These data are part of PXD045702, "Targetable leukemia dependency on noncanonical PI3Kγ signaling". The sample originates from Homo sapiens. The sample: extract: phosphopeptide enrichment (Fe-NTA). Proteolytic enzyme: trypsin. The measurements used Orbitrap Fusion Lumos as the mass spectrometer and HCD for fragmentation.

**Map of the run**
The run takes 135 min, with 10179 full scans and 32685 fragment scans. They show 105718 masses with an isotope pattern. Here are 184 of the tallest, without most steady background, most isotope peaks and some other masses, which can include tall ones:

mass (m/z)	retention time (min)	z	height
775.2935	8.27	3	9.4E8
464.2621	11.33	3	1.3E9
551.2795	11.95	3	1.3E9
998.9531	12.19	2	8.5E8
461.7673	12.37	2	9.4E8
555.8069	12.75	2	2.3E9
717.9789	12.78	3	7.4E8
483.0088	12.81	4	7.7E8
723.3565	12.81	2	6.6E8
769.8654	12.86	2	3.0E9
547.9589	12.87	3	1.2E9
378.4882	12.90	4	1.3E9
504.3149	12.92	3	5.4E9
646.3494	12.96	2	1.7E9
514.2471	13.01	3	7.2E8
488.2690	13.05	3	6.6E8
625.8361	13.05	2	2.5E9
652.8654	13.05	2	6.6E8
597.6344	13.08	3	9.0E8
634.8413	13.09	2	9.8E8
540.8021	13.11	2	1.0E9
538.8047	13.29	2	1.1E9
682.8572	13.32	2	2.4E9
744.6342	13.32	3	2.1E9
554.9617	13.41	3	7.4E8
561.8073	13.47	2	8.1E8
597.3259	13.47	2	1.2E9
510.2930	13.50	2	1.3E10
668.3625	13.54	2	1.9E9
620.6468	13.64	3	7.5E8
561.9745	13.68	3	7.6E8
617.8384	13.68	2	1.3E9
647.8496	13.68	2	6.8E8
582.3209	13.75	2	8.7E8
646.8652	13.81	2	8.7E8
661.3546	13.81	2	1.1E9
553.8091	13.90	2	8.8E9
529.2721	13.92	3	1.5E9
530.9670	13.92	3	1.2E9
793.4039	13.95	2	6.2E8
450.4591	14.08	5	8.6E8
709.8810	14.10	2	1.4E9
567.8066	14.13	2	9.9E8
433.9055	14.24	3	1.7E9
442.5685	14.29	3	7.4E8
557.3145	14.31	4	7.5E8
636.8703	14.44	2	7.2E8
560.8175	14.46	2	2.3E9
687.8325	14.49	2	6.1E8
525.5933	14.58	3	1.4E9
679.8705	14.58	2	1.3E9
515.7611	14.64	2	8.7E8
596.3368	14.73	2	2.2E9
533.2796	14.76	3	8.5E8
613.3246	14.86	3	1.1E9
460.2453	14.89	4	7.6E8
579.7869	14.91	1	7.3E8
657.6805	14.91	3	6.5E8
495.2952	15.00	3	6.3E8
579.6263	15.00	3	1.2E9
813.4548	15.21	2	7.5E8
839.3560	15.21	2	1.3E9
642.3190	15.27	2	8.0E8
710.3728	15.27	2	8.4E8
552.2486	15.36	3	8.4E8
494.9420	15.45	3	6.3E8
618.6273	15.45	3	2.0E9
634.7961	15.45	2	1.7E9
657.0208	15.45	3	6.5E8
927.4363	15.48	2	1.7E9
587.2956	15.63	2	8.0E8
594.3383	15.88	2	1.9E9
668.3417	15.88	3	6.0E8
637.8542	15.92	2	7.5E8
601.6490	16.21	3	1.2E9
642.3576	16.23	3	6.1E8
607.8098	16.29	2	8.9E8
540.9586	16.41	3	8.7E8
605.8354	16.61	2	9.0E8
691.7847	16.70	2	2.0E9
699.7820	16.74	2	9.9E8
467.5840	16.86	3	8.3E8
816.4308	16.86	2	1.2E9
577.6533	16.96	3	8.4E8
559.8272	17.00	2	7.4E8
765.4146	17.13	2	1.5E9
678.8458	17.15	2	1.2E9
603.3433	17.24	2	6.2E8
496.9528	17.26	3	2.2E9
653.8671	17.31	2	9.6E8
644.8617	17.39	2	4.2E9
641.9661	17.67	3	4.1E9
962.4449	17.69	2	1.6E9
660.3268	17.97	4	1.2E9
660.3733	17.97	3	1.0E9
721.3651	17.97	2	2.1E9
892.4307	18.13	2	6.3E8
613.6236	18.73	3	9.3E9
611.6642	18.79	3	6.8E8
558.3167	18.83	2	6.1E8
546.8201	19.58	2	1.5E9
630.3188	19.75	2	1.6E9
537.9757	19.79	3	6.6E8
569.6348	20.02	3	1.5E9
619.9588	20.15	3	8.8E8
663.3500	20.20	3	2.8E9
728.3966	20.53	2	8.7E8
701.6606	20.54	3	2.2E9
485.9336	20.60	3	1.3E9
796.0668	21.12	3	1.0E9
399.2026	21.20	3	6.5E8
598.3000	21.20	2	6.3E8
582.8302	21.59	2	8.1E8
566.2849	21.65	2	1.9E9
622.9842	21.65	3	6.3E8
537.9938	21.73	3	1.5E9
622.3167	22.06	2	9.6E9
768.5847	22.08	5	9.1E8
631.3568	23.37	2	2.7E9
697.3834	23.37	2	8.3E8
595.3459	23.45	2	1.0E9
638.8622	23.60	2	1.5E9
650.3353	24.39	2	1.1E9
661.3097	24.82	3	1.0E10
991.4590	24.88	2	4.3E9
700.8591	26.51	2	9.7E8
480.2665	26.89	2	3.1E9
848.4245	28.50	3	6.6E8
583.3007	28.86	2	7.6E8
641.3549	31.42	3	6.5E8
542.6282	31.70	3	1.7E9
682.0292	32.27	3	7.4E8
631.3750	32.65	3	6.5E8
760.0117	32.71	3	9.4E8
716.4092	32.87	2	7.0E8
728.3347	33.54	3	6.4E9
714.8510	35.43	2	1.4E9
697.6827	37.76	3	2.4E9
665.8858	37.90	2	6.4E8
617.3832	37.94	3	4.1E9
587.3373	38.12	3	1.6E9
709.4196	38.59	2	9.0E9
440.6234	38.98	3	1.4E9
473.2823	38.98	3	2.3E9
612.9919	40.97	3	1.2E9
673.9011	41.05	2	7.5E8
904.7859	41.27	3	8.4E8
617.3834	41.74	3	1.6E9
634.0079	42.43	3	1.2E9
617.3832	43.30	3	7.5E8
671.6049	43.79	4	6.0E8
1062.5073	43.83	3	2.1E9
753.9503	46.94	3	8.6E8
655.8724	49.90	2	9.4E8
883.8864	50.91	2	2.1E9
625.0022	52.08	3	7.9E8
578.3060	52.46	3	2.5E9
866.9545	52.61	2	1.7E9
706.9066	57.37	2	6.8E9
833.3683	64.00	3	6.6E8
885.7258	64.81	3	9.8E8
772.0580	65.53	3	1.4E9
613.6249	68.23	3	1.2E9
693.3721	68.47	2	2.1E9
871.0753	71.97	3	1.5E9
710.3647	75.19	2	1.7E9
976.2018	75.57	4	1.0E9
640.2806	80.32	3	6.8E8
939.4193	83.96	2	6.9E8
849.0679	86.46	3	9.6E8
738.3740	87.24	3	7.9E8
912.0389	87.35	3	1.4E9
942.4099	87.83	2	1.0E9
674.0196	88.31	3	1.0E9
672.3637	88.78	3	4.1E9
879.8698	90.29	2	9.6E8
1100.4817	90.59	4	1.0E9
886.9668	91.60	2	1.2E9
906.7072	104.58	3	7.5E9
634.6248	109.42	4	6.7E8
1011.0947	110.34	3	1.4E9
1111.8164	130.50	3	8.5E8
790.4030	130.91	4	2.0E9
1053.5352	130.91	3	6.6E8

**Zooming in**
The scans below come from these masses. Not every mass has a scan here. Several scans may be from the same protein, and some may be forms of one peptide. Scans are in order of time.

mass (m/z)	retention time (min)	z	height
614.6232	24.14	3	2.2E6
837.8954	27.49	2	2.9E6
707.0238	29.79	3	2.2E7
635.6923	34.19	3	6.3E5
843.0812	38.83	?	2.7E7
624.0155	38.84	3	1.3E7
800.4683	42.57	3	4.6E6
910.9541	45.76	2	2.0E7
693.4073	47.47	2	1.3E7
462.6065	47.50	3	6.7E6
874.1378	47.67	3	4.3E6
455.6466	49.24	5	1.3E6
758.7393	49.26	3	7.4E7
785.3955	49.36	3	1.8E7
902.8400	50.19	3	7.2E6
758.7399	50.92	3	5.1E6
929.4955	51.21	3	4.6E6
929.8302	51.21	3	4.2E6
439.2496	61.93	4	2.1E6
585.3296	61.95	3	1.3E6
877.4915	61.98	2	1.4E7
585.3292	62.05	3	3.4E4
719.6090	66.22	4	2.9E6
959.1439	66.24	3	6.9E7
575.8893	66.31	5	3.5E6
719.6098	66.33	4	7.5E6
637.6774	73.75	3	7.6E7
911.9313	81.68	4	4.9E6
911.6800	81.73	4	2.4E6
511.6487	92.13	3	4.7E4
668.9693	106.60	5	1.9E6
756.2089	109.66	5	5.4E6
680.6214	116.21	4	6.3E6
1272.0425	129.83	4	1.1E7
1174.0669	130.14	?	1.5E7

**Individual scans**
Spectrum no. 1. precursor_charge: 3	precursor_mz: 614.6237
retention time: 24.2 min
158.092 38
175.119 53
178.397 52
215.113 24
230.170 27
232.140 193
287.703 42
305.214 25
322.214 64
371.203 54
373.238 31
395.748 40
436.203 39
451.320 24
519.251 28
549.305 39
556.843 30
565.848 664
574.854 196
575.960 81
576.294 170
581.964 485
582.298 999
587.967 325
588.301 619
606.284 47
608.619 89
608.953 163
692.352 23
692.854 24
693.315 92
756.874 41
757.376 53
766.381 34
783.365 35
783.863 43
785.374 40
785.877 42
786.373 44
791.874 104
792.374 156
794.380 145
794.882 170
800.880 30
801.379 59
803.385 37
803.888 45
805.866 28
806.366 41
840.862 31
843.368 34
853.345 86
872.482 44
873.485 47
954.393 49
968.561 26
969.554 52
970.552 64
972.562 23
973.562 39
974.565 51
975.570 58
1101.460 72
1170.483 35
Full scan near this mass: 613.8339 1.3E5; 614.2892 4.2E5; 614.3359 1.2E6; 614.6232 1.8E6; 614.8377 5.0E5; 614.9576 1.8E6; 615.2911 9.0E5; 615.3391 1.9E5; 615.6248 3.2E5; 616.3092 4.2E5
Interpreted peaks: 158.092 (y1-NH3), 175.119 (y1), 215.113 (y2-NH3), 232.140 (y2), 287.703 (b2 2+), 305.214 (whole tag), 322.214 (b3-H3PO4 2+), 371.203 (b3 2+), 395.748 (b4-H3PO4 2+), 519.251 (y5), 581.964 (prec-H3PO4 3+), 582.298 (prec-H3PO4 3+ M+1), 606.284 (y6), 608.619 (prec-H2O 3+), 608.953 (prec-H2O 3+ M+1), 692.352 (b10-H3PO4 2+), 692.854 (b10-H3PO4 2+ M+1), 693.315 (y7), 756.874 (b11-H3PO4 2+), 757.376 (b11-H3PO4 2+ M+1), 805.866 (b11 2+), 806.366 (b11 2+ M+1), 853.345 (y8), 954.393 (y9), 1101.460 (y10), 1170.483 (y11-H3PO4)
Peptide: [TMTpro]-LRS[Phospho]FTC[Carbamidomethyl]SSSAEGR (prob. 0.99)
From: Phosphatidylinositol 3,4,5-trisphosphate 5-phosphatase 1 (INPP5D, Q92835)

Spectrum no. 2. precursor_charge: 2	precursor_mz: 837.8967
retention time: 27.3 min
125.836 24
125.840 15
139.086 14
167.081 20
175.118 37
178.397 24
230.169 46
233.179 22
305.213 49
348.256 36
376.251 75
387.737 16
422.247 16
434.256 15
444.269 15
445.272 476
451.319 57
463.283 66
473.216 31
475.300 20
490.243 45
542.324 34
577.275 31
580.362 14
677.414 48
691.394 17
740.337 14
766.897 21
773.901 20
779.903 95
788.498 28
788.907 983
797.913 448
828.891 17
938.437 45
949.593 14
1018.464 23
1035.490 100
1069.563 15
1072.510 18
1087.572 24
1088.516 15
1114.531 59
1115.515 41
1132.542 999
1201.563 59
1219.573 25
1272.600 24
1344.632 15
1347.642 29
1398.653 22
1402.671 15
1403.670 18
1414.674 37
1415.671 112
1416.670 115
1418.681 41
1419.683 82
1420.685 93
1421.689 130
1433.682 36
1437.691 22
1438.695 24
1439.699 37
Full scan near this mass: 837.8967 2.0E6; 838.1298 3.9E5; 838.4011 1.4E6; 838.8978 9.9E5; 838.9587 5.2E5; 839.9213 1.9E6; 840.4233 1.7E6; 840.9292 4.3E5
Interpreted peaks: 175.118 (y1), 305.213 (whole tag), 348.256 (a1), 376.251 (b1), 445.272 (b2-H3PO4), 473.216 (y4-NH3), 490.243 (y4), 542.324 (b3-H3PO4), 577.275 (y5), 740.337 (y6), 788.907 (prec-H3PO4 2+), 828.891 (prec-H2O 2+), 938.437 (y8), 1018.464 (y9-NH3), 1035.490 (y9), 1087.572 (b8-H3PO4), 1114.531 (y10-H2O), 1115.515 (y10-NH3), 1132.542 (y10), 1201.563 (y11-H3PO4)
Peptide: [TMTpro]-AS[Phospho]PPPTYSPSMR (prob. 0.99)
From: Protein tweety homolog 2 (TTYH2, Q9BSA4)

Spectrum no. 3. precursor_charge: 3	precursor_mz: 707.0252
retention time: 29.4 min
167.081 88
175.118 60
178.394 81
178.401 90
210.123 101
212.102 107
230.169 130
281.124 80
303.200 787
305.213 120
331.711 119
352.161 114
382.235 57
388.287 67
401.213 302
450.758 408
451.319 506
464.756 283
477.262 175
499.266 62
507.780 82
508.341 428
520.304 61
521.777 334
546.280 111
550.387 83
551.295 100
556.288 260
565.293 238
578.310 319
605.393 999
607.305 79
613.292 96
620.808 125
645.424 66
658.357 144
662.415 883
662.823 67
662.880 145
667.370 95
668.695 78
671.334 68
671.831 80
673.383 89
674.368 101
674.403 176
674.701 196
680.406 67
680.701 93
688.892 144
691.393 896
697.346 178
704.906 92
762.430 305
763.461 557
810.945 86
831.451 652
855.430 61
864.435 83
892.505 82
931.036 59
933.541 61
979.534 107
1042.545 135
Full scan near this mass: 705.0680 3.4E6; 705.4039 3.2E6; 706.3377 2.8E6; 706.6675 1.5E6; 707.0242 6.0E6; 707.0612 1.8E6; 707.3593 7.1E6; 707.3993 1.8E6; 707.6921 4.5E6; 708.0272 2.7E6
Interpreted peaks: 212.102 (PN internal), 303.200 (y3 2+), 305.213 (whole tag), 331.711 (y4 2+), 382.235 (y5 2+), 451.319 (y1), 477.262 (b2), 508.341 (y2), 578.310 (b3), 605.393 (y3), 662.415 (y4), 673.383 (b4-H2O), 674.368 (prec-H3PO4 3+), 674.701 (prec-H3PO4 3+ M+1), 691.393 (b4), 762.430 (b5), 763.461 (y5), 831.451 (b6-H3PO4), 892.505 (y6), 979.534 (y7), 1042.545 (b8-H3PO4)
Peptide: [TMTpro]-GDTLAS[Phospho]PNSETGPGK[TMTpro] (prob. 0.99)
From: Rho GTPase-activating protein 25 (ARHGAP25, P42331)

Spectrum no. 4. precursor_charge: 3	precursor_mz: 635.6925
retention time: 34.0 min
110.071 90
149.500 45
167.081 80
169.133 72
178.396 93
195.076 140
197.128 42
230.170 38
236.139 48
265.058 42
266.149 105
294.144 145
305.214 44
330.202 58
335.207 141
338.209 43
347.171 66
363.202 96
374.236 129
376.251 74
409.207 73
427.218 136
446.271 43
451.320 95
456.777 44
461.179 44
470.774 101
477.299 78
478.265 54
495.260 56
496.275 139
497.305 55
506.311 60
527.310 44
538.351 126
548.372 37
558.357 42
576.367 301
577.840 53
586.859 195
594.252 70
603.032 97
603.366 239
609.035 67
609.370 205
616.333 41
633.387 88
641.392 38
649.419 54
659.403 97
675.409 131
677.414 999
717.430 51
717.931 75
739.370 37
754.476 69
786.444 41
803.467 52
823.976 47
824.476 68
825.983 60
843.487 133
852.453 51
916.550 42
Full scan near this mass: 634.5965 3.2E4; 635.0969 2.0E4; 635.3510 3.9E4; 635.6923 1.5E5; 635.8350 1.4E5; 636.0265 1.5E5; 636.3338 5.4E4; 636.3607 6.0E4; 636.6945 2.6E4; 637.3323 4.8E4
Interpreted peaks: 110.071 (imm H), 305.214 (whole tag), 338.209 (y3 2+), 446.271 (b6-H3PO4 2+), 451.320 (y1), 495.260 (b6 2+), 527.310 (y6 2+), 538.351 (y2), 603.032 (prec-H3PO4 3+), 633.387 (y8 2+), 641.392 (b4-H3PO4), 675.409 (y3), 717.430 (y10 2+), 717.931 (y10 2+ M+1), 739.370 (b4), 754.476 (b5-H3PO4), 786.444 (y4-NH3), 803.467 (y4), 852.453 (b5), 916.550 (y5)
Peptide: [TMTpro]-S[Phospho]PAVLHLQHSK[TMTpro] (prob. 0.99)
From: Phosphatidylinositol 3,4,5-trisphosphate 5-phosphatase 1 (INPP5D, Q92835)

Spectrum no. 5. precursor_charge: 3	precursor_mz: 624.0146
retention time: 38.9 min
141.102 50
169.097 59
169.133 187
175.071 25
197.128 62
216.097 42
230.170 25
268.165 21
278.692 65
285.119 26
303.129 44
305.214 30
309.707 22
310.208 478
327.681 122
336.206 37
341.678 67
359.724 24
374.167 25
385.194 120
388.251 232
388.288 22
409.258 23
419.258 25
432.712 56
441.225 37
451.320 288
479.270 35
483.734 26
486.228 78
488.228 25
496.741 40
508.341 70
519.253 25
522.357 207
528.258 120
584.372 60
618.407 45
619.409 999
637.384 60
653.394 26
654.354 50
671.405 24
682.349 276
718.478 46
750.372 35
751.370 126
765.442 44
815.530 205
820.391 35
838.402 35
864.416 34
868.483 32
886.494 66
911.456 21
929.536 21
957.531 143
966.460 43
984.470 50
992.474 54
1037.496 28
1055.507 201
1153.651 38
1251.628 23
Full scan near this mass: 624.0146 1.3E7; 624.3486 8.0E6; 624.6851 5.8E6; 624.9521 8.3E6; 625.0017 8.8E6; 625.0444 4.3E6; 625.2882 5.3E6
Interpreted peaks: 141.102 (AP-CO internal), 169.097 (AP internal), 169.133 (PV-CO internal), 175.071 (SS internal), 197.128 (PV internal), 216.097 (SQ internal), 268.165 (APV internal), 285.119 (SSQ-H2O internal), 303.129 (SSQ internal), 305.214 (whole tag), 310.208 (y3 2+), 374.167 (SSQA internal), 451.320 (y1), 486.228 (b1), 522.357 (y2), 584.372 (b3-H3PO4), 619.409 (y3), 654.354 (a3), 671.405 (b4-H3PO4), 682.349 (b3), 718.478 (y4), 751.370 (b4-H2O), 815.530 (y5), 838.402 (b5-H2O), 886.494 (b6-H3PO4), 957.531 (b7-H3PO4), 966.460 (b6-H2O), 984.470 (b6), 1037.496 (b7-H2O), 1055.507 (b7), 1153.651 (b9-H3PO4), 1251.628 (b9)
Peptide: [TMTpro]-T[Phospho]PVSSQAPVPAK[TMTpro] (prob. 0.99)
From: Phosphatidylinositol 3,4,5-trisphosphate 5-phosphatase 1 (INPP5D, Q92835)

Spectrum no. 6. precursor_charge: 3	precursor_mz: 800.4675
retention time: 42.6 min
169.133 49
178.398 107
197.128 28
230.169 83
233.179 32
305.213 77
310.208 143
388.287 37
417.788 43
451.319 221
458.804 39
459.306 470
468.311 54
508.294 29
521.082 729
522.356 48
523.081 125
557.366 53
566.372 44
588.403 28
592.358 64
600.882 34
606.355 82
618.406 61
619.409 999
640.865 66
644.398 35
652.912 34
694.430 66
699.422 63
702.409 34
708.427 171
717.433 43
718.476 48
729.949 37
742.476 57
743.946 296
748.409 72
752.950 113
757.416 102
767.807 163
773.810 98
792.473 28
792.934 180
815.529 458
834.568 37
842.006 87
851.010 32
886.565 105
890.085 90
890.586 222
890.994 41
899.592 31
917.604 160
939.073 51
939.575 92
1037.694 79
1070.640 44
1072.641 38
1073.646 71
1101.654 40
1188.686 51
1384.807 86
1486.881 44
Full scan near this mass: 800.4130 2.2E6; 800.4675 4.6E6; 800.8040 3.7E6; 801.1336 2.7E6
Relative to scan 5, this peptide measures about 529.36 Da heavier. The peaks in common include that scan's y1, y2, y3, y3 2+, y4 and y5.
Interpreted peaks: 169.133 (PV-CO internal), 197.128 (PV internal), 305.213 (whole tag), 310.208 (y3 2+), 417.788 (b2 2+), 451.319 (y1), 459.306 (b3-H3PO4 2+), 508.294 (b3 2+), 522.356 (y2), 557.366 (b5-H3PO4 2+), 600.882 (b6-H3PO4 2+), 606.355 (b5 2+), 619.409 (y3), 640.865 (b6-H2O 2+), 644.398 (b7-H3PO4 2+), 708.427 (b8-H3PO4 2+), 718.476 (y4), 743.946 (b9-H3PO4 2+), 748.409 (b8-H2O 2+), 757.416 (b8 2+), 767.807 (prec-H3PO4 3+), 792.473 (b10-H3PO4 2+), 792.934 (b9 2+), 815.529 (y5), 834.568 (b2), 842.006 (b11-H3PO4 2+), 886.565 (y6), 890.994 (b11 2+), 917.604 (b3-H3PO4), 1101.654 (y8), 1188.686 (y9), 1384.807 (y11), 1486.881 (b9-H3PO4)
Peptide: [TMTpro]-PK[TMTpro]T[Phospho]PVSSQAPVPAK[TMTpro] (prob. 0.99)
From: Phosphatidylinositol 3,4,5-trisphosphate 5-phosphatase 1 (INPP5D, Q92835)

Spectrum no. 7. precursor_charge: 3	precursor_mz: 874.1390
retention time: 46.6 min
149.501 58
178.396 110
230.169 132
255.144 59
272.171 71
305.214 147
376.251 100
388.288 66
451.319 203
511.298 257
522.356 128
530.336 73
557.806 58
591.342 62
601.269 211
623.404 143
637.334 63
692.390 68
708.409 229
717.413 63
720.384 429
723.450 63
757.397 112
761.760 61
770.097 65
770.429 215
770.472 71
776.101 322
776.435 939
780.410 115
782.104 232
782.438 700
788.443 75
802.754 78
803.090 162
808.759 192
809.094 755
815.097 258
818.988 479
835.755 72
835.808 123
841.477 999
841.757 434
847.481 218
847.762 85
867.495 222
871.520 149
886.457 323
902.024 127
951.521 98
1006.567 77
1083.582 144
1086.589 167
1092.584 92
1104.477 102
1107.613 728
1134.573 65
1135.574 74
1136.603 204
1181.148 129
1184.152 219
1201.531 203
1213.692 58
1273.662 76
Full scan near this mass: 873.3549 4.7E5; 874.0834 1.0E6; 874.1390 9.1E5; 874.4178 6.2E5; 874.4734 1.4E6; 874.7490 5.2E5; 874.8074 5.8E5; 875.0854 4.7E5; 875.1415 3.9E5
Interpreted peaks: 255.144 (y2-NH3), 272.171 (y2), 305.214 (whole tag), 376.251 (b1), 511.298 (y5), 591.342 (b3), 692.390 (a4), 708.409 (b8-H3PO4 2+), 720.384 (b4), 723.450 (y7), 757.397 (b8 2+), 818.988 (y13 2+), 841.477 (prec-H3PO4 3+), 886.457 (b6-H3PO4), 902.024 (y15-H3PO4 2+), 1006.567 (b14-H3PO4 2+), 1107.613 (y11)
Peptide: [TMTpro]-ASQEPS[Phospho]PK[TMTpro]PGTEVIPAAPR (prob. 0.99)
From: FLYWCH family member 2 (FLYWCH2, Q96CP2)

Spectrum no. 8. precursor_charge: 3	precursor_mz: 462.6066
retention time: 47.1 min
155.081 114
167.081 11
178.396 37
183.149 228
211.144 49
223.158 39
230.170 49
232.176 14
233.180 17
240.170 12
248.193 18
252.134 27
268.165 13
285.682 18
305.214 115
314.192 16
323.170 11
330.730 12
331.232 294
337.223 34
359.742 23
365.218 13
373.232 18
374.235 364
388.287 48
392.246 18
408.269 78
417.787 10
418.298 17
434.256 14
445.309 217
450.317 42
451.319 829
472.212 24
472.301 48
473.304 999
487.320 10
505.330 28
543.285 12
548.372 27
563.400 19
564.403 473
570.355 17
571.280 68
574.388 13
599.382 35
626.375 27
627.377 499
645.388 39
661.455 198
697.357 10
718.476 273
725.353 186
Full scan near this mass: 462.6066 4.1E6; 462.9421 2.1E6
Interpreted peaks: 155.081 (PG internal), 183.149 (PL-CO internal), 211.144 (PL internal), 252.134 (PGP internal), 268.165 (GPL internal), 305.214 (whole tag), 331.232 (y3 2+), 359.742 (y4 2+), 365.218 (PGPL internal), 408.269 (y5 2+), 451.319 (y1), 472.212 (b1), 473.304 (b2-H3PO4), 543.285 (a2), 564.403 (y2), 570.355 (b3-H3PO4), 571.280 (b2), 627.377 (b4-H3PO4), 661.455 (y3), 697.357 (a4), 718.476 (y4), 725.353 (b4)
Peptide: [TMTpro]-S[Phospho]VPGPLK[TMTpro] (prob. 0.99)
From: Serine/threonine-protein kinase 4 (STK4, Q13043)

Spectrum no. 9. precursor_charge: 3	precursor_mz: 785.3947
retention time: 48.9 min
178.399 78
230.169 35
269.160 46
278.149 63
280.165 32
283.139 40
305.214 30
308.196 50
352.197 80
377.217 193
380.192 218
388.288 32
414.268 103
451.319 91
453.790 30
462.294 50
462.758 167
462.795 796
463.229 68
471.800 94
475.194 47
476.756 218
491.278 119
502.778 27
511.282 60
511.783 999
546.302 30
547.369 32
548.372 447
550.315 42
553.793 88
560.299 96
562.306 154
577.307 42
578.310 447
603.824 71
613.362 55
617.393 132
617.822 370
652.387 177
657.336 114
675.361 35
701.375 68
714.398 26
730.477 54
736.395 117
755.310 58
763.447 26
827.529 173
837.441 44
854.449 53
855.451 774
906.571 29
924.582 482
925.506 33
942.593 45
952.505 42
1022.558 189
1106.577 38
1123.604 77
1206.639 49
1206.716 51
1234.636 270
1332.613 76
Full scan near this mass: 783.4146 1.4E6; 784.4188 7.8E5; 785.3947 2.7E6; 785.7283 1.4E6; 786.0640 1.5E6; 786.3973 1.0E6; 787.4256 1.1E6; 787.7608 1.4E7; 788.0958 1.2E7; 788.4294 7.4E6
Interpreted peaks: 283.139 (PGQ internal), 305.214 (whole tag), 308.196 (PPI internal), 380.192 (PPGQ internal), 414.268 (y5-H3PO4 2+), 451.319 (y1), 462.795 (y6-H3PO4 2+), 475.194 (PPIS[Phospho] internal), 491.278 (b2), 502.778 (y6-H2O 2+), 511.783 (y6 2+), 548.372 (y2), 550.315 (a3), 560.299 (b3-H2O), 578.310 (b3), 617.393 (y3-H3PO4), 652.387 (y10-H3PO4 2+), 675.361 (b4), 701.375 (y10 2+), 730.477 (y4-H3PO4), 827.529 (y5-H3PO4), 855.451 (b6-H3PO4), 924.582 (y6-H3PO4), 925.506 (y5), 952.505 (b7-H3PO4), 1022.558 (y6), 1106.577 (b9-H3PO4), 1206.716 (y9-H3PO4), 1234.636 (b10-H3PO4), 1332.613 (b10)
Peptide: [TMTpro]-GESPPT[Phospho]PPGQPPIS[Phospho]PK[TMTpro] (prob. 0.99)
From: Phosphatidylinositol 3,4,5-trisphosphate 5-phosphatase 1 (INPP5D, Q92835)

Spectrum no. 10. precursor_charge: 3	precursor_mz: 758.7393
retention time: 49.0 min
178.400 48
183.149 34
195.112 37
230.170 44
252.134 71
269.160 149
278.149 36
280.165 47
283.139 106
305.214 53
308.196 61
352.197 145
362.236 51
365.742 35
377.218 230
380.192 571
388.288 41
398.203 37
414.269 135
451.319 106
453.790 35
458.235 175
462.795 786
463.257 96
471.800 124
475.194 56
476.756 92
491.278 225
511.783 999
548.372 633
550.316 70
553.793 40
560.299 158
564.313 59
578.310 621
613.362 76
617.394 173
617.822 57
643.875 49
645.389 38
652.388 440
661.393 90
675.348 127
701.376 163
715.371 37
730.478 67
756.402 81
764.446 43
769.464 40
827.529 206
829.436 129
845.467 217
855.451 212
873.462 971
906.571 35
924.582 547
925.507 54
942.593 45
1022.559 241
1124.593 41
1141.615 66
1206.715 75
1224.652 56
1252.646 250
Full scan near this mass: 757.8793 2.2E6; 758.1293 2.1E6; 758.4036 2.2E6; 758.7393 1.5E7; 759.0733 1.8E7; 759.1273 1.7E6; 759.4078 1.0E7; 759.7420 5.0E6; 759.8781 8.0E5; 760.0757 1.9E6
Against scan 9, the neutral mass is about 79.97 Da lighter. The peaks in common include that scan's b2, b3, y1, y2, y5, y6, y6 2+ and y10 2+. Shifted by that mass: that scan's b10 to 1252.646.
Interpreted peaks: 195.112 (PP internal), 252.134 (PPG internal), 283.139 (PGQ internal), 305.214 (whole tag), 308.196 (PPI internal), 362.236 (b1), 365.742 (y4-H3PO4 2+), 380.192 (PPGQ internal), 414.269 (y5-H3PO4 2+), 451.319 (y1), 462.795 (y6-H3PO4 2+), 463.257 (y5 2+), 475.194 (PPIS[Phospho] internal), 491.278 (b2), 511.783 (y6 2+), 548.372 (y2), 550.316 (a3), 560.299 (b3-H2O), 578.310 (b3), 617.394 (y3-H3PO4), 652.388 (y10-H3PO4 2+), 701.376 (y10 2+), 715.371 (y3), 730.478 (y4-H3PO4), 827.529 (y5-H3PO4), 845.467 (a6), 855.451 (b6-H2O), 873.462 (b6), 924.582 (y6-H3PO4), 925.507 (y5), 1022.559 (y6), 1124.593 (b9), 1206.715 (y9-H3PO4), 1224.652 (a10), 1252.646 (b10)
Peptide: [TMTpro]-GESPPTPPGQPPIS[Phospho]PK[TMTpro] (prob. 0.99)
From: Phosphatidylinositol 3,4,5-trisphosphate 5-phosphatase 1 (INPP5D, Q92835)

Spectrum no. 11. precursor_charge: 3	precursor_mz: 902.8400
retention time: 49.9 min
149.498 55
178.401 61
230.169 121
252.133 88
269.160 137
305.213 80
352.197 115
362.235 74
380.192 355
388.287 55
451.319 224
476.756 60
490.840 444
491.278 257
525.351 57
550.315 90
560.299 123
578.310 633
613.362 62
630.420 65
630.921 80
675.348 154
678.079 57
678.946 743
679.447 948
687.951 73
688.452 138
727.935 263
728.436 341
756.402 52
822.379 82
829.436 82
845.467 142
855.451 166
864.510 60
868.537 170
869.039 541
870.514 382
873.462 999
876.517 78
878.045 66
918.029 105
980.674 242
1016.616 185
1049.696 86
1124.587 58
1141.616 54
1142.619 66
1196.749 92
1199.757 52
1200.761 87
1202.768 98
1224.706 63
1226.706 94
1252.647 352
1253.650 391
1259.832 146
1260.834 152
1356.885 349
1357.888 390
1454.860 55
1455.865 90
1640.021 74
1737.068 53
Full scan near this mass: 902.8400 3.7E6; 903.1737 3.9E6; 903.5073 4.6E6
Against scan 9, this peptide measures about 352.34 Da heavier. Shared peaks include scan 9's b2, b3 and y1.
Interpreted peaks: 252.133 (PPG internal), 305.213 (whole tag), 362.235 (b1), 380.192 (PPGQ internal), 451.319 (y1), 490.840 (y3 2+), 491.278 (b2), 525.351 (y4-H3PO4 2+), 550.315 (a3), 560.299 (b3-H2O), 578.310 (b3), 630.420 (y6-H3PO4 2+), 630.921 (y6-H3PO4 2+ M+1), 678.946 (y7-H3PO4 2+), 679.447 (y7-H3PO4 2+ M+1), 727.935 (y7 2+), 728.436 (y7 2+ M+1), 845.467 (a6), 855.451 (b6-H2O), 868.537 (y11-H3PO4 2+), 873.462 (b6), 980.674 (y3), 1049.696 (y4-H3PO4), 1124.587 (b9), 1252.647 (b10), 1253.650 (b10 M+1), 1259.832 (y6-H3PO4), 1260.834 (y6-H3PO4 M+1), 1356.885 (y7-H3PO4), 1357.888 (y7-H3PO4 M+1), 1454.860 (y7), 1455.865 (y7 M+1)
Peptide: [TMTpro]-GESPPTPPGQPPIS[Phospho]PK[TMTpro]K[TMTpro] (prob. 0.99)
From: Phosphatidylinositol 3,4,5-trisphosphate 5-phosphatase 1 (INPP5D, Q92835)

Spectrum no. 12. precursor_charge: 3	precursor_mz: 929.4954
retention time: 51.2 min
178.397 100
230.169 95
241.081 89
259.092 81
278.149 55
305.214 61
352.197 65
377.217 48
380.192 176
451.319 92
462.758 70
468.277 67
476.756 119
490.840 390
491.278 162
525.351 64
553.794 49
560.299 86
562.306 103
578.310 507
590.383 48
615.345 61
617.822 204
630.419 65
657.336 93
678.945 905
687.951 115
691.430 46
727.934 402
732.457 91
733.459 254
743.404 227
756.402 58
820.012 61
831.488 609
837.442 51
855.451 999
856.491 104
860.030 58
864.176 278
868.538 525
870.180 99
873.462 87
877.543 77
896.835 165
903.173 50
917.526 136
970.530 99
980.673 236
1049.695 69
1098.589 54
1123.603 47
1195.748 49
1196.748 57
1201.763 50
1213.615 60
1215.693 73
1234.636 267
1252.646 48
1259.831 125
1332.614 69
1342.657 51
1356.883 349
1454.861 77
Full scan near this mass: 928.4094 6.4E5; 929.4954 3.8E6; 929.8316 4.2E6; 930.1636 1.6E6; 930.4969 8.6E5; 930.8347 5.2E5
Against scan 11, this peptide measures about 79.97 Da heavier. Shared peaks include that scan's b2, b3, y1, y3, y3 2+, y7 and y7 2+. Shifted by that mass: that scan's b10 to 1332.614.
Interpreted peaks: 305.214 (whole tag), 380.192 (PPGQ internal), 451.319 (y1), 490.840 (y3 2+), 491.278 (b2), 525.351 (y4-H3PO4 2+), 560.299 (b3-H2O), 578.310 (b3), 630.419 (y6-H3PO4 2+), 678.945 (y7-H3PO4 2+), 727.934 (y7 2+), 820.012 (y10-H3PO4 2+), 855.451 (b6-H3PO4), 868.538 (y11-H3PO4 2+), 896.835 (prec-H3PO4 3+), 917.526 (y11 2+), 980.673 (y3), 1049.695 (y4-H3PO4), 1234.636 (b10-H3PO4), 1259.831 (y6-H3PO4), 1332.614 (b10), 1356.883 (y7-H3PO4), 1454.861 (y7)
Peptide: [TMTpro]-GESPPT[Phospho]PPGQPPIS[Phospho]PK[TMTpro]K[TMTpro] (prob. 0.98)
From: Phosphatidylinositol 3,4,5-trisphosphate 5-phosphatase 1 (INPP5D, Q92835)

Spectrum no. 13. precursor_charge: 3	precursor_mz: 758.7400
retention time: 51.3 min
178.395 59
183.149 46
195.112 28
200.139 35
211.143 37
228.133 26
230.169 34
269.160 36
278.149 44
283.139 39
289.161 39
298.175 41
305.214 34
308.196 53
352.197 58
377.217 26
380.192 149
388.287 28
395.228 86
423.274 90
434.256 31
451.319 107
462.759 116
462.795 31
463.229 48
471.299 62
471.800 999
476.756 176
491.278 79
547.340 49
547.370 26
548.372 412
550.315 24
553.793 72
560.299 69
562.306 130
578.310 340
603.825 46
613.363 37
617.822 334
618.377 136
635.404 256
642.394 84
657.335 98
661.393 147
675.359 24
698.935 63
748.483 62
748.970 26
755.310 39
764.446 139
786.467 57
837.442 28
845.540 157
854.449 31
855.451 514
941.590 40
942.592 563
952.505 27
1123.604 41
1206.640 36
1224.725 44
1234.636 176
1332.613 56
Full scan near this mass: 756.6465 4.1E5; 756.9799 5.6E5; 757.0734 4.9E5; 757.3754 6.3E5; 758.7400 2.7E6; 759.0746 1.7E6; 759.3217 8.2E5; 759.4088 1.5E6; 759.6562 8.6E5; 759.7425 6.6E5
Same precursor as scan 10, but 2 min later. A modification may sit on another residue here, which would move the fragments between the two sites. Recurring here: scan 10's b2, b3, y1 and y2.
Interpreted peaks: 183.149 (PI-CO internal), 195.112 (PP internal), 211.143 (PI internal), 283.139 (PGQ internal), 298.175 (PIS internal), 305.214 (whole tag), 308.196 (PPI internal), 380.192 (PPGQ internal), 395.228 (PPIS internal), 423.274 (y5 2+), 451.319 (y1), 462.795 (y6-H2O 2+), 471.800 (y6 2+), 491.278 (b2), 548.372 (y2), 550.315 (a3), 560.299 (b3-H2O), 578.310 (b3), 618.377 (y3-NH3), 635.404 (y3), 661.393 (y10 2+), 675.359 (b4), 748.483 (y4), 845.540 (y5), 855.451 (b6-H3PO4), 942.592 (y6), 952.505 (b7-H3PO4), 1224.725 (y9), 1234.636 (b10-H3PO4), 1332.613 (b10)
Peptide: [TMTpro]-GESPPT[Phospho]PPGQPPISPK[TMTpro] (prob. 0.99)
From: Phosphatidylinositol 3,4,5-trisphosphate 5-phosphatase 1 (INPP5D, Q92835)

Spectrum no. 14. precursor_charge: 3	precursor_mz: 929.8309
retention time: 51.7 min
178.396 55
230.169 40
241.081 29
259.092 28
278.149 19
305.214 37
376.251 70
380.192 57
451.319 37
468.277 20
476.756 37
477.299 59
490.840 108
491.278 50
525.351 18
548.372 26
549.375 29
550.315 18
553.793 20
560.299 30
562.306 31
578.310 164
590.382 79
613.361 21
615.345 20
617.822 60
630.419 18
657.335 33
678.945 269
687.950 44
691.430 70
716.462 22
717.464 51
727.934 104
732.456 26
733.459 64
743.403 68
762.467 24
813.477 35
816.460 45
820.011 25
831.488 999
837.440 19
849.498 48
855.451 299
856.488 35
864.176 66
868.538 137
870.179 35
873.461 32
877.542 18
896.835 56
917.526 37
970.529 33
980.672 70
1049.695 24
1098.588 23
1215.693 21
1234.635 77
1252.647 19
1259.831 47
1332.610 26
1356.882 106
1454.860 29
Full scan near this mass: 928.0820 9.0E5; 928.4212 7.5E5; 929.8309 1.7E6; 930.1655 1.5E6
Interpreted peaks: 305.214 (whole tag), 380.192 (PPGQ internal), 451.319 (y1), 490.840 (y3 2+), 491.278 (b2), 525.351 (y4-H3PO4 2+), 550.315 (a3), 560.299 (b3-H2O), 578.310 (b3), 630.419 (y6-H3PO4 2+), 678.945 (y7-H3PO4 2+), 727.934 (y7 2+), 820.011 (y10-H3PO4 2+), 855.451 (b6-H3PO4), 868.538 (y11-H3PO4 2+), 896.835 (prec-H3PO4 3+), 917.526 (y11 2+), 980.672 (y3), 1049.695 (y4-H3PO4), 1234.635 (b10-H3PO4), 1259.831 (y6-H3PO4), 1332.610 (b10), 1356.882 (y7-H3PO4), 1454.860 (y7)
Peptide: [TMTpro]-GESPPT[Phospho]PPGQPPIS[Phospho]PK[TMTpro]K[TMTpro] with an M+1 precursor (prob. 0.98)
From: Phosphatidylinositol 3,4,5-trisphosphate 5-phosphatase 1 (INPP5D, Q92835)

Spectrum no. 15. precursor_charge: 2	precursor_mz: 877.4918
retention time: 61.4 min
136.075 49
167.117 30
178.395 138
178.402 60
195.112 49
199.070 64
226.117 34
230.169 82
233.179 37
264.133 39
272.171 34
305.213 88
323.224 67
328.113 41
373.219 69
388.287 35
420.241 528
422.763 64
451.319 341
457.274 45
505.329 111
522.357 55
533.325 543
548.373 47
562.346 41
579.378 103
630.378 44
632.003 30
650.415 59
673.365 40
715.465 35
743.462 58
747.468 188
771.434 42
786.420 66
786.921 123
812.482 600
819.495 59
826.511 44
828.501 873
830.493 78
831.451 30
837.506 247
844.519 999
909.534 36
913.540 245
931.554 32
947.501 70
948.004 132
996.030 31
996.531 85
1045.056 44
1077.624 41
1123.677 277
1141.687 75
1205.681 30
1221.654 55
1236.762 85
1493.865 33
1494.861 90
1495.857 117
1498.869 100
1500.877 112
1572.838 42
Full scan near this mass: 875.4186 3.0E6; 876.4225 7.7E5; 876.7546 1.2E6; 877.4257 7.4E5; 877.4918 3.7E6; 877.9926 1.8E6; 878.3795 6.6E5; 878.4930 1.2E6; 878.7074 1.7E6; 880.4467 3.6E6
Interpreted peaks: 167.117 (PP-CO internal), 195.112 (PP internal), 305.213 (whole tag), 420.241 (b1), 422.763 (y5 2+), 451.319 (y1), 457.274 (y6-H3PO4 2+), 505.329 (a2), 533.325 (b2), 562.346 (y2-NH3), 579.378 (y2), 630.378 (b3), 650.415 (y3), 715.465 (a4), 743.462 (b4), 747.468 (y4), 812.482 (b5-H3PO4), 828.501 (prec-H3PO4 2+), 844.519 (y5), 909.534 (b6-H3PO4), 913.540 (y6-H3PO4), 1077.624 (b8-H3PO4), 1123.677 (y8-H3PO4), 1205.681 (b9-H3PO4), 1221.654 (y8), 1236.762 (y9-H3PO4)
Peptide: [TMTpro]-DIPLS[Phospho]PPAQK[TMTpro] (prob. 0.99)
From: Rho GTPase-activating protein 25 (ARHGAP25, P42331)

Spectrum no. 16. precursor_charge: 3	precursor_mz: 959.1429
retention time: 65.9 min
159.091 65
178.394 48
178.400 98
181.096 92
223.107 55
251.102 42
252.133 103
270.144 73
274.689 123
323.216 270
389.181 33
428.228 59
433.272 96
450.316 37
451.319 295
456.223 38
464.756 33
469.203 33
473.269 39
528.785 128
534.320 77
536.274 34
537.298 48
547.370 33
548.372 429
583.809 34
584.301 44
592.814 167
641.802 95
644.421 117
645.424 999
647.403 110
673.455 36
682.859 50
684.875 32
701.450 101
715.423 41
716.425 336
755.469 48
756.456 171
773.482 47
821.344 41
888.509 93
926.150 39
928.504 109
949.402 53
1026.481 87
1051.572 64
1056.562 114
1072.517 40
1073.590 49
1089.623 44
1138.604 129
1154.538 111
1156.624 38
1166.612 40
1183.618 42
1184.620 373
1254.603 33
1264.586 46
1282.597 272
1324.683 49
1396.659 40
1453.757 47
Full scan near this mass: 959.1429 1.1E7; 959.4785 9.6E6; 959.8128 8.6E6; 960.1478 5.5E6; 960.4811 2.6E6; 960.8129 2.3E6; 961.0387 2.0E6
Interpreted peaks: 159.091 (imm W), 223.107 (SY-CO internal), 251.102 (SY internal), 252.133 (PTA-H2O internal), 270.144 (PTA internal), 274.689 (y2 2+), 323.216 (y3 2+), 433.272 (b1), 451.319 (y1), 456.223 (PTAW internal), 469.203 (PDQQ internal), 534.320 (b2), 548.372 (y2), 645.424 (y3), 647.403 (b3), 716.425 (b4-H3PO4), 755.469 (y4-H2O), 756.456 (y4-NH3), 773.482 (y4), 888.509 (y5), 928.504 (b6-H3PO4), 1026.481 (b6), 1051.572 (y6), 1056.562 (b7-H3PO4), 1138.604 (y7), 1154.538 (b7), 1184.620 (b8-H3PO4), 1254.603 (a8), 1264.586 (b8-H2O), 1282.597 (b8), 1324.683 (y8), 1453.757 (b11-H3PO4)
Peptide: [TMTpro]-QTLS[Phospho]PDQQPTAWSYDQPPK[TMTpro] (prob. 0.99)
From: Phosphatidylinositol 3,4,5-trisphosphate 5-phosphatase 1 (INPP5D, Q92835)

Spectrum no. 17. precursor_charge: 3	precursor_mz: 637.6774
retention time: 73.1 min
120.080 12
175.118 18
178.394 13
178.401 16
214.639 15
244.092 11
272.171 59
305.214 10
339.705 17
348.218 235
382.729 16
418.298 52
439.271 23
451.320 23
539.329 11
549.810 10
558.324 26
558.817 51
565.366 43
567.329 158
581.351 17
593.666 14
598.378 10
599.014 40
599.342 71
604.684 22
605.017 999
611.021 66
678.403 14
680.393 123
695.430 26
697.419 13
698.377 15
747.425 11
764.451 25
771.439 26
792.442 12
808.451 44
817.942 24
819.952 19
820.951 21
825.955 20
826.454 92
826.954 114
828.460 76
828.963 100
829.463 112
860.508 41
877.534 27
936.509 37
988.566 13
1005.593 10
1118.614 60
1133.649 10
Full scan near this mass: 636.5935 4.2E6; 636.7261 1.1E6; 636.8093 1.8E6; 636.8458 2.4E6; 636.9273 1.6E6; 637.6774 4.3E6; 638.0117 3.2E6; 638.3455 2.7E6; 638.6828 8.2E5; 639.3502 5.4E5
Interpreted peaks: 120.080 (imm F), 175.118 (y1), 214.639 (y3 2+), 244.092 (DQ internal), 272.171 (y2), 305.214 (whole tag), 339.705 (y6-NH3 2+), 348.218 (y6 2+), 382.729 (y7-H3PO4 2+), 418.298 (b1), 439.271 (y8-H3PO4 2+), 565.366 (b2), 567.329 (y10-H3PO4 2+), 581.351 (y5-NH3), 598.378 (y5), 605.017 (prec-H3PO4 3+), 678.403 (y6-NH3), 680.393 (b3), 695.430 (y6), 698.377 (y12-H3PO4 2+), 764.451 (y7-H3PO4), 771.439 (b11-H3PO4 2+), 808.451 (b4), 877.534 (y8-H3PO4), 936.509 (b5), 1005.593 (y9-H3PO4), 1118.614 (b7-H3PO4), 1133.649 (y10-H3PO4)
Peptide: [TMTpro]-LFDQQLS[Phospho]PGLRPR (prob. 0.99)
From: Phosphatidylinositol 3,4,5-trisphosphate 5-phosphatase 1 (INPP5D, Q92835)

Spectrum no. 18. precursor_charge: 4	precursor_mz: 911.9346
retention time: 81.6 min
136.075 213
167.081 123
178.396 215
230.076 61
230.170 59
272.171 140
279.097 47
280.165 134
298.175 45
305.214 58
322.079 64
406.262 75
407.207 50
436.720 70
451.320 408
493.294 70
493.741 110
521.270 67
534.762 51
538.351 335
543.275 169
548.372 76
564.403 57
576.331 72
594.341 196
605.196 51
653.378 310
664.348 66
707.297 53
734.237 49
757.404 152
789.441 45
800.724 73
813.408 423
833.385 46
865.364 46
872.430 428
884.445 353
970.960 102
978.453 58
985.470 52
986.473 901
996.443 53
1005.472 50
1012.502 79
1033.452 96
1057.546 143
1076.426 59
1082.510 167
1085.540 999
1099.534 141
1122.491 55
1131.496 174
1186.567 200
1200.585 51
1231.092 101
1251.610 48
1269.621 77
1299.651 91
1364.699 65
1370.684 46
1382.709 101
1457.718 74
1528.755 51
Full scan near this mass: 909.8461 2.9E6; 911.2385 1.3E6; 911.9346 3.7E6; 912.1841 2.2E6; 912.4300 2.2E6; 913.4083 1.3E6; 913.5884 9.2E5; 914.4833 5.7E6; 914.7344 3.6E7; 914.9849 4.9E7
Interpreted peaks: 136.075 (imm Y), 230.076 (DN internal), 279.097 (YD internal), 280.165 (PSL-H2O internal), 298.175 (PSL internal), 305.214 (whole tag), 322.079 (PGS[Phospho] internal), 406.262 (b1), 407.207 (y4 2+), 451.320 (y1), 493.294 (b2), 538.351 (y2), 576.331 (b3-H2O), 594.341 (b3), 605.196 (PGS[Phospho]PGE internal), 653.378 (y3), 757.404 (b4), 813.408 (y4), 872.430 (b5), 884.445 (y5), 970.960 (y16 2+), 986.473 (b6), 1005.472 (y17-H3PO4 2+), 1012.502 (y6), 1057.546 (a7), 1082.510 (y7-NH3), 1085.540 (b7), 1099.534 (y7), 1122.491 (y19-H2O 2+), 1131.496 (y19 2+), 1186.567 (y8), 1231.092 (y22-H3PO4 2+), 1251.610 (b9-H2O), 1269.621 (b9), 1299.651 (y9), 1364.699 (b10-H2O), 1370.684 (y10), 1382.709 (b10), 1457.718 (y11), 1528.755 (y12)
Peptide: [TMTpro]-TSTYDNVPSLPGS[Phospho]PGEEASALSSQAC[Carbamidomethyl]DSK[TMTpro] with an M+1 precursor (prob. 0.99)
From: Rho GTPase-activating protein 25 (ARHGAP25, P42331)

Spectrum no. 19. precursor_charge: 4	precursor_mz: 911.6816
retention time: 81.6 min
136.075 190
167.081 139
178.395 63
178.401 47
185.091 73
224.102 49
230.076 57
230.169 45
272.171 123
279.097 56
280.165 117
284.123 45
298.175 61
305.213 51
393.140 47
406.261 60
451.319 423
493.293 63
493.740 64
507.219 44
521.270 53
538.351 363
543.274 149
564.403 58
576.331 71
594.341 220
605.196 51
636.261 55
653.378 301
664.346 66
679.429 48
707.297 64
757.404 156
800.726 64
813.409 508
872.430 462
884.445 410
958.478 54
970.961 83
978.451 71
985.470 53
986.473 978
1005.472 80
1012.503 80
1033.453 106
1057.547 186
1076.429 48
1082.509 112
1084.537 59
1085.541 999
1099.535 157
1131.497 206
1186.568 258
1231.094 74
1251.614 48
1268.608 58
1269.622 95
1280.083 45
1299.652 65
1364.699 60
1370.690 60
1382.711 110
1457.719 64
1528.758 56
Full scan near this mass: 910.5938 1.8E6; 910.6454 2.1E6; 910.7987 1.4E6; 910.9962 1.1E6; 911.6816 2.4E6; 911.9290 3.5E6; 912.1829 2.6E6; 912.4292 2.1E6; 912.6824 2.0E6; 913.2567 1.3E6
Interpreted peaks: 136.075 (imm Y), 167.081 (PS-H2O internal), 185.091 (PS internal), 230.076 (DN internal), 279.097 (YD internal), 280.165 (PSL-H2O internal), 284.123 (PGE internal), 298.175 (PSL internal), 305.213 (whole tag), 393.140 (YDN internal), 406.261 (b1), 451.319 (y1), 493.293 (b2), 538.351 (y2), 576.331 (b3-H2O), 594.341 (b3), 605.196 (PGS[Phospho]PGE internal), 653.378 (y3), 757.404 (b4), 813.409 (y4), 872.430 (b5), 884.445 (y5), 958.478 (a6), 970.961 (y16 2+), 986.473 (b6), 1005.472 (y17-H3PO4 2+), 1012.503 (y6), 1057.547 (a7), 1082.509 (y7-NH3), 1085.541 (b7), 1099.535 (y7), 1131.497 (y19 2+), 1186.568 (y8), 1231.094 (y22-H3PO4 2+), 1251.614 (b9-H2O), 1269.622 (b9), 1280.083 (y22 2+), 1299.652 (y9), 1364.699 (b10-H2O), 1370.690 (y10), 1382.711 (b10), 1457.719 (y11), 1528.758 (y12)
Peptide: [TMTpro]-TSTYDNVPSLPGS[Phospho]PGEEASALSSQAC[Carbamidomethyl]DSK[TMTpro] (prob. 0.99)
From: Rho GTPase-activating protein 25 (ARHGAP25, P42331)

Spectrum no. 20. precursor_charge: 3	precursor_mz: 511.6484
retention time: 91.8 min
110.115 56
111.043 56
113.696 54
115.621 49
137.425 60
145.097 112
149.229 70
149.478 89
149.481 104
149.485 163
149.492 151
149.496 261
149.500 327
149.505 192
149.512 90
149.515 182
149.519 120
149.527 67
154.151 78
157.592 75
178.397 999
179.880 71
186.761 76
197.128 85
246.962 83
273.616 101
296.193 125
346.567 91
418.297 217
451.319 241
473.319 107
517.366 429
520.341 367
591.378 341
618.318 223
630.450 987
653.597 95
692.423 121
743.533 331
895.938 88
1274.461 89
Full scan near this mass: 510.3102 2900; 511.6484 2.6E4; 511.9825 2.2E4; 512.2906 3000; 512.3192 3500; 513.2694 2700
Interpreted peaks: 296.193 (y3-H3PO4 2+), 418.297 (b1), 451.319 (y1), 517.366 (b2), 520.341 (y2-H3PO4), 591.378 (y3-H3PO4), 618.318 (y2), 630.450 (b3), 692.423 (y4-H3PO4), 743.533 (b4)
Peptide: [TMTpro]-LVLLTAS[Phospho]K[TMTpro] (prob. 0.99)
From: FLYWCH family member 2 (FLYWCH2, Q96CP2)

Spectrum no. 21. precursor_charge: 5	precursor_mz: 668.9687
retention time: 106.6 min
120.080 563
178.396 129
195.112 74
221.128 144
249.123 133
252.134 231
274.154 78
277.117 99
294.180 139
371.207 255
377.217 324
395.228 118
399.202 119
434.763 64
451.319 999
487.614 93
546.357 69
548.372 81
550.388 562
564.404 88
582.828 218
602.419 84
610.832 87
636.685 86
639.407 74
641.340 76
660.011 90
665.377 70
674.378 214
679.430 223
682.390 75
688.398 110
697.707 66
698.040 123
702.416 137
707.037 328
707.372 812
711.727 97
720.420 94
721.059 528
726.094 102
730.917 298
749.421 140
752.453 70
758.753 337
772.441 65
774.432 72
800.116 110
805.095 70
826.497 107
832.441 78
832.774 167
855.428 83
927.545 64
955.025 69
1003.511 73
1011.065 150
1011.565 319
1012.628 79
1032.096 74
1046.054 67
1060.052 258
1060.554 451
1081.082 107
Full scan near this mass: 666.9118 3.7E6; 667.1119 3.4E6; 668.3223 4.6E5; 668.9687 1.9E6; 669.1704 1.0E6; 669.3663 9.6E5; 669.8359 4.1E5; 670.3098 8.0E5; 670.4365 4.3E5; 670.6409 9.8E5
Interpreted peaks: 120.080 (imm F), 294.180 (PPV internal), 395.228 (PPVT internal), 434.763 (b5 2+), 451.319 (y1), 550.388 (y2), 602.419 (b3), 610.832 (b9-H3PO4 2+), 679.430 (y3), 707.037 (b16 3+), 707.372 (b16 3+ M+1), 826.497 (y4), 927.545 (y5), 1003.511 (b15 2+), 1011.065 (b16-H3PO4 2+), 1011.565 (b16-H3PO4 2+ M+1), 1060.052 (b16 2+), 1060.554 (b16 2+ M+1)
Peptide: [TMTpro]-ALLHEGPES[Phospho]PHRPSLIPPVTFEVK[TMTpro] with an M+2 precursor (prob. 0.90)
From: Phosphatidylinositol 3,4,5-trisphosphate 5-phosphatase 1 (INPP5D, Q92835)

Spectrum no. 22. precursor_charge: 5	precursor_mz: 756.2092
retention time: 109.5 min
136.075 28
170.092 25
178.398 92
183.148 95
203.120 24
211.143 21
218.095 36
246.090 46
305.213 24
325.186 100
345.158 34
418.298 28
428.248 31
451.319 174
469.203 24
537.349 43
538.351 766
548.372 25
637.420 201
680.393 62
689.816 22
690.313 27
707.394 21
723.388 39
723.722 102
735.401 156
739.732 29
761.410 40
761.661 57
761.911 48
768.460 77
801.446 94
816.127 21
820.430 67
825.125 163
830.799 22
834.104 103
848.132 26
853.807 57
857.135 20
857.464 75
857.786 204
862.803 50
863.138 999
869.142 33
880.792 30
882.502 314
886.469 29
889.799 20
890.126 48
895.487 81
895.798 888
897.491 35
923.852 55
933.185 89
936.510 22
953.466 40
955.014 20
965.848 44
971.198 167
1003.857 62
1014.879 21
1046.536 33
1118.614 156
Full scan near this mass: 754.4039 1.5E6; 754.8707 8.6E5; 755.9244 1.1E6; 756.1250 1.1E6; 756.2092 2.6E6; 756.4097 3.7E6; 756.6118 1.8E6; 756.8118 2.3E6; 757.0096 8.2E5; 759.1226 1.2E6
Against scan 17, this peptide measures about 1866.00 Da heavier. Shared peaks include that scan's b1, b3 and b5.
Interpreted peaks: 183.148 (PI-CO internal), 211.143 (PI internal), 218.095 (NM-CO internal), 246.090 (NM internal), 305.213 (whole tag), 325.186 (PQV internal), 345.158 (NMV internal), 418.298 (b1), 451.319 (y1), 469.203 (PGEAN internal), 538.351 (y2), 637.420 (y3), 680.393 (b3), 723.388 (y11-H2O 2+), 739.732 (b16 3+), 768.460 (y4), 820.430 (b11 2+), 834.104 (b19 3+), 857.786 (b20 3+), 882.502 (y5), 895.798 (b21 3+), 936.510 (b5), 965.848 (b23 3+), 1003.857 (b24 3+), 1118.614 (b7-H3PO4)
Peptide: [TMTpro]-LFDQQLS[Phospho]PGLRPRPQVPGEANPINMVSK[TMTpro] (prob. 0.99)
From: Phosphatidylinositol 3,4,5-trisphosphate 5-phosphatase 1 (INPP5D, Q92835)

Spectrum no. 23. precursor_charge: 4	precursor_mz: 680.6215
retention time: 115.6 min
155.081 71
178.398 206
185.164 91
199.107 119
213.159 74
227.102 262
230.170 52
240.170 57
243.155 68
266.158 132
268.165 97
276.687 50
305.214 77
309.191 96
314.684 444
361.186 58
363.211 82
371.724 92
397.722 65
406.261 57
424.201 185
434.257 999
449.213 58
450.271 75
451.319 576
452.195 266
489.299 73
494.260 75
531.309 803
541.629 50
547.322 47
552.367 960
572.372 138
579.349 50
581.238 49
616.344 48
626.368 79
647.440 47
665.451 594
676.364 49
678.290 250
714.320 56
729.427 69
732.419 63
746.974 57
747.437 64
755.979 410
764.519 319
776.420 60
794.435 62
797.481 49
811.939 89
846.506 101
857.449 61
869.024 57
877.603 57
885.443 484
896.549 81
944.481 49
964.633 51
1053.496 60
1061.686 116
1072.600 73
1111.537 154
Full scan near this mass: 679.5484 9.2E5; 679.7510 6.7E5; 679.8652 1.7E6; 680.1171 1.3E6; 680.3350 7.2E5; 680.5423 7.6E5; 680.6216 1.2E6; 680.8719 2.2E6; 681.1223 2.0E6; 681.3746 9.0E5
Interpreted peaks: 155.081 (PG internal), 185.164 (IV-CO internal), 199.107 (PE-CO internal), 213.159 (IV internal), 227.102 (PE internal), 268.165 (PGI internal), 276.687 (y2 2+), 305.214 (whole tag), 406.261 (a1), 434.257 (b1), 451.319 (y1), 452.195 (PPPC[Carbamidomethyl] internal), 494.260 (PEPGI internal), 531.309 (b2), 552.367 (y2), 581.238 (PPC[Carbamidomethyl]PE internal), 647.440 (y3-H2O), 665.451 (y3), 676.364 (prec-NH3 4+), 678.290 (PPPC[Carbamidomethyl]PE internal), 747.437 (y11-H2O 2+), 755.979 (y12-H3PO4 2+), 764.519 (y4), 857.449 (a5), 869.024 (y14-H3PO4 2+), 877.603 (y5), 885.443 (b5), 964.633 (y6), 1061.686 (y7), 1111.537 (b7)
Peptide: [TMTpro]-EPPPC[Carbamidomethyl]PEPGILS[Phospho]PSIVLTK[TMTpro] (prob. 0.99)
From: Phosphatidylinositol 3,4,5-trisphosphate 5-phosphatase 1 (INPP5D, Q92835)

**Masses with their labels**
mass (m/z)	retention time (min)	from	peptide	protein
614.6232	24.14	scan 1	[TMTpro]-LRS[Phospho]FTC[Carbamidomethyl]SSSAEGR	INPP5D
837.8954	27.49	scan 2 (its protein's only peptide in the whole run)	[TMTpro]-AS[Phospho]PPPTYSPSMR	TTYH2 (rests on one peptide)
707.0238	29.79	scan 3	[TMTpro]-GDTLAS[Phospho]PNSETGPGK[TMTpro]	ARHGAP25
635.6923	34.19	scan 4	[TMTpro]-S[Phospho]PAVLHLQHSK[TMTpro]	INPP5D
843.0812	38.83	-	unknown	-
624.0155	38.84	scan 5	[TMTpro]-T[Phospho]PVSSQAPVPAK[TMTpro]	INPP5D
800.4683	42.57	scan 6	[TMTpro]-PK[TMTpro]T[Phospho]PVSSQAPVPAK[TMTpro]	INPP5D
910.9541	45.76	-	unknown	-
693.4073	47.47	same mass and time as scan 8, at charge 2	[TMTpro]-S[Phospho]VPGPLK[TMTpro]	STK4
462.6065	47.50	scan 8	[TMTpro]-S[Phospho]VPGPLK[TMTpro]	STK4
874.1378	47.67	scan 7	[TMTpro]-ASQEPS[Phospho]PK[TMTpro]PGTEVIPAAPR	FLYWCH2
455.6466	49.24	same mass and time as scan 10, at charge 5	[TMTpro]-GESPPTPPGQPPIS[Phospho]PK[TMTpro]	INPP5D
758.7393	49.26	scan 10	[TMTpro]-GESPPTPPGQPPIS[Phospho]PK[TMTpro]	INPP5D
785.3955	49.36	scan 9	[TMTpro]-GESPPT[Phospho]PPGQPPIS[Phospho]PK[TMTpro]	INPP5D
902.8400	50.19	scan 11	[TMTpro]-GESPPTPPGQPPIS[Phospho]PK[TMTpro]K[TMTpro]	INPP5D
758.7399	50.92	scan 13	[TMTpro]-GESPPT[Phospho]PPGQPPISPK[TMTpro]	INPP5D
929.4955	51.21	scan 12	[TMTpro]-GESPPT[Phospho]PPGQPPIS[Phospho]PK[TMTpro]K[TMTpro]	INPP5D
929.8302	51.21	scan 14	[TMTpro]-GESPPT[Phospho]PPGQPPIS[Phospho]PK[TMTpro]K[TMTpro] with an M+1 precursor	INPP5D
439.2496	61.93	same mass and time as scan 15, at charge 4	[TMTpro]-DIPLS[Phospho]PPAQK[TMTpro]	ARHGAP25
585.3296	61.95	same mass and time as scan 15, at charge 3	[TMTpro]-DIPLS[Phospho]PPAQK[TMTpro]	ARHGAP25
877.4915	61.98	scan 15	[TMTpro]-DIPLS[Phospho]PPAQK[TMTpro]	ARHGAP25
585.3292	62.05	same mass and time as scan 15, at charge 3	[TMTpro]-DIPLS[Phospho]PPAQK[TMTpro]	ARHGAP25
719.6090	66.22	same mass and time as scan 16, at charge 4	[TMTpro]-QTLS[Phospho]PDQQPTAWSYDQPPK[TMTpro]	INPP5D
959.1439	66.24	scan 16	[TMTpro]-QTLS[Phospho]PDQQPTAWSYDQPPK[TMTpro]	INPP5D
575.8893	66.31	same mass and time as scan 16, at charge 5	[TMTpro]-QTLS[Phospho]PDQQPTAWSYDQPPK[TMTpro]	INPP5D
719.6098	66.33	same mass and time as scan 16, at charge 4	[TMTpro]-QTLS[Phospho]PDQQPTAWSYDQPPK[TMTpro]	INPP5D
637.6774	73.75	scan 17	[TMTpro]-LFDQQLS[Phospho]PGLRPR	INPP5D
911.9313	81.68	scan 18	[TMTpro]-TSTYDNVPSLPGS[Phospho]PGEEASALSSQAC[Carbamidomethyl]DSK[TMTpro] with an M+1 precursor	ARHGAP25
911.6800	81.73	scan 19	[TMTpro]-TSTYDNVPSLPGS[Phospho]PGEEASALSSQAC[Carbamidomethyl]DSK[TMTpro]	ARHGAP25
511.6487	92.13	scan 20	[TMTpro]-LVLLTAS[Phospho]K[TMTpro]	FLYWCH2
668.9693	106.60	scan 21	[TMTpro]-ALLHEGPES[Phospho]PHRPSLIPPVTFEVK[TMTpro] with an M+2 precursor	INPP5D
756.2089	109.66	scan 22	[TMTpro]-LFDQQLS[Phospho]PGLRPRPQVPGEANPINMVSK[TMTpro]	INPP5D
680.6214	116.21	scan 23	[TMTpro]-EPPPC[Carbamidomethyl]PEPGILS[Phospho]PSIVLTK[TMTpro]	INPP5D
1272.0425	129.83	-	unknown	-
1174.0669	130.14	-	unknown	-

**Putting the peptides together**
- Scans 1, 4, 5, 6, 9, 10, 11, 12, 13, 14, 16, 17, 21, 22 and 23: 11 peptides of Phosphatidylinositol 3,4,5-trisphosphate 5-phosphatase 1 (INPP5D, Q92835). These scans cover residues 237-264, 281-304, 931-949, 958-974, 1046-1064, 1083-1095, 1106-1119 and 1147-1157 of its 1189 residues.
- Scans 3, 15, 18 and 19: 3 peptides of Rho GTPase-activating protein 25 (ARHGAP25, P42331). These scans cover residues 358-367 and 499-542 of its 645 residues.
- Scans 7 and 20: 2 peptides of FLYWCH family member 2 (FLYWCH2, Q96CP2). These scans cover residues 16-34 and 42-49 of its 140 residues.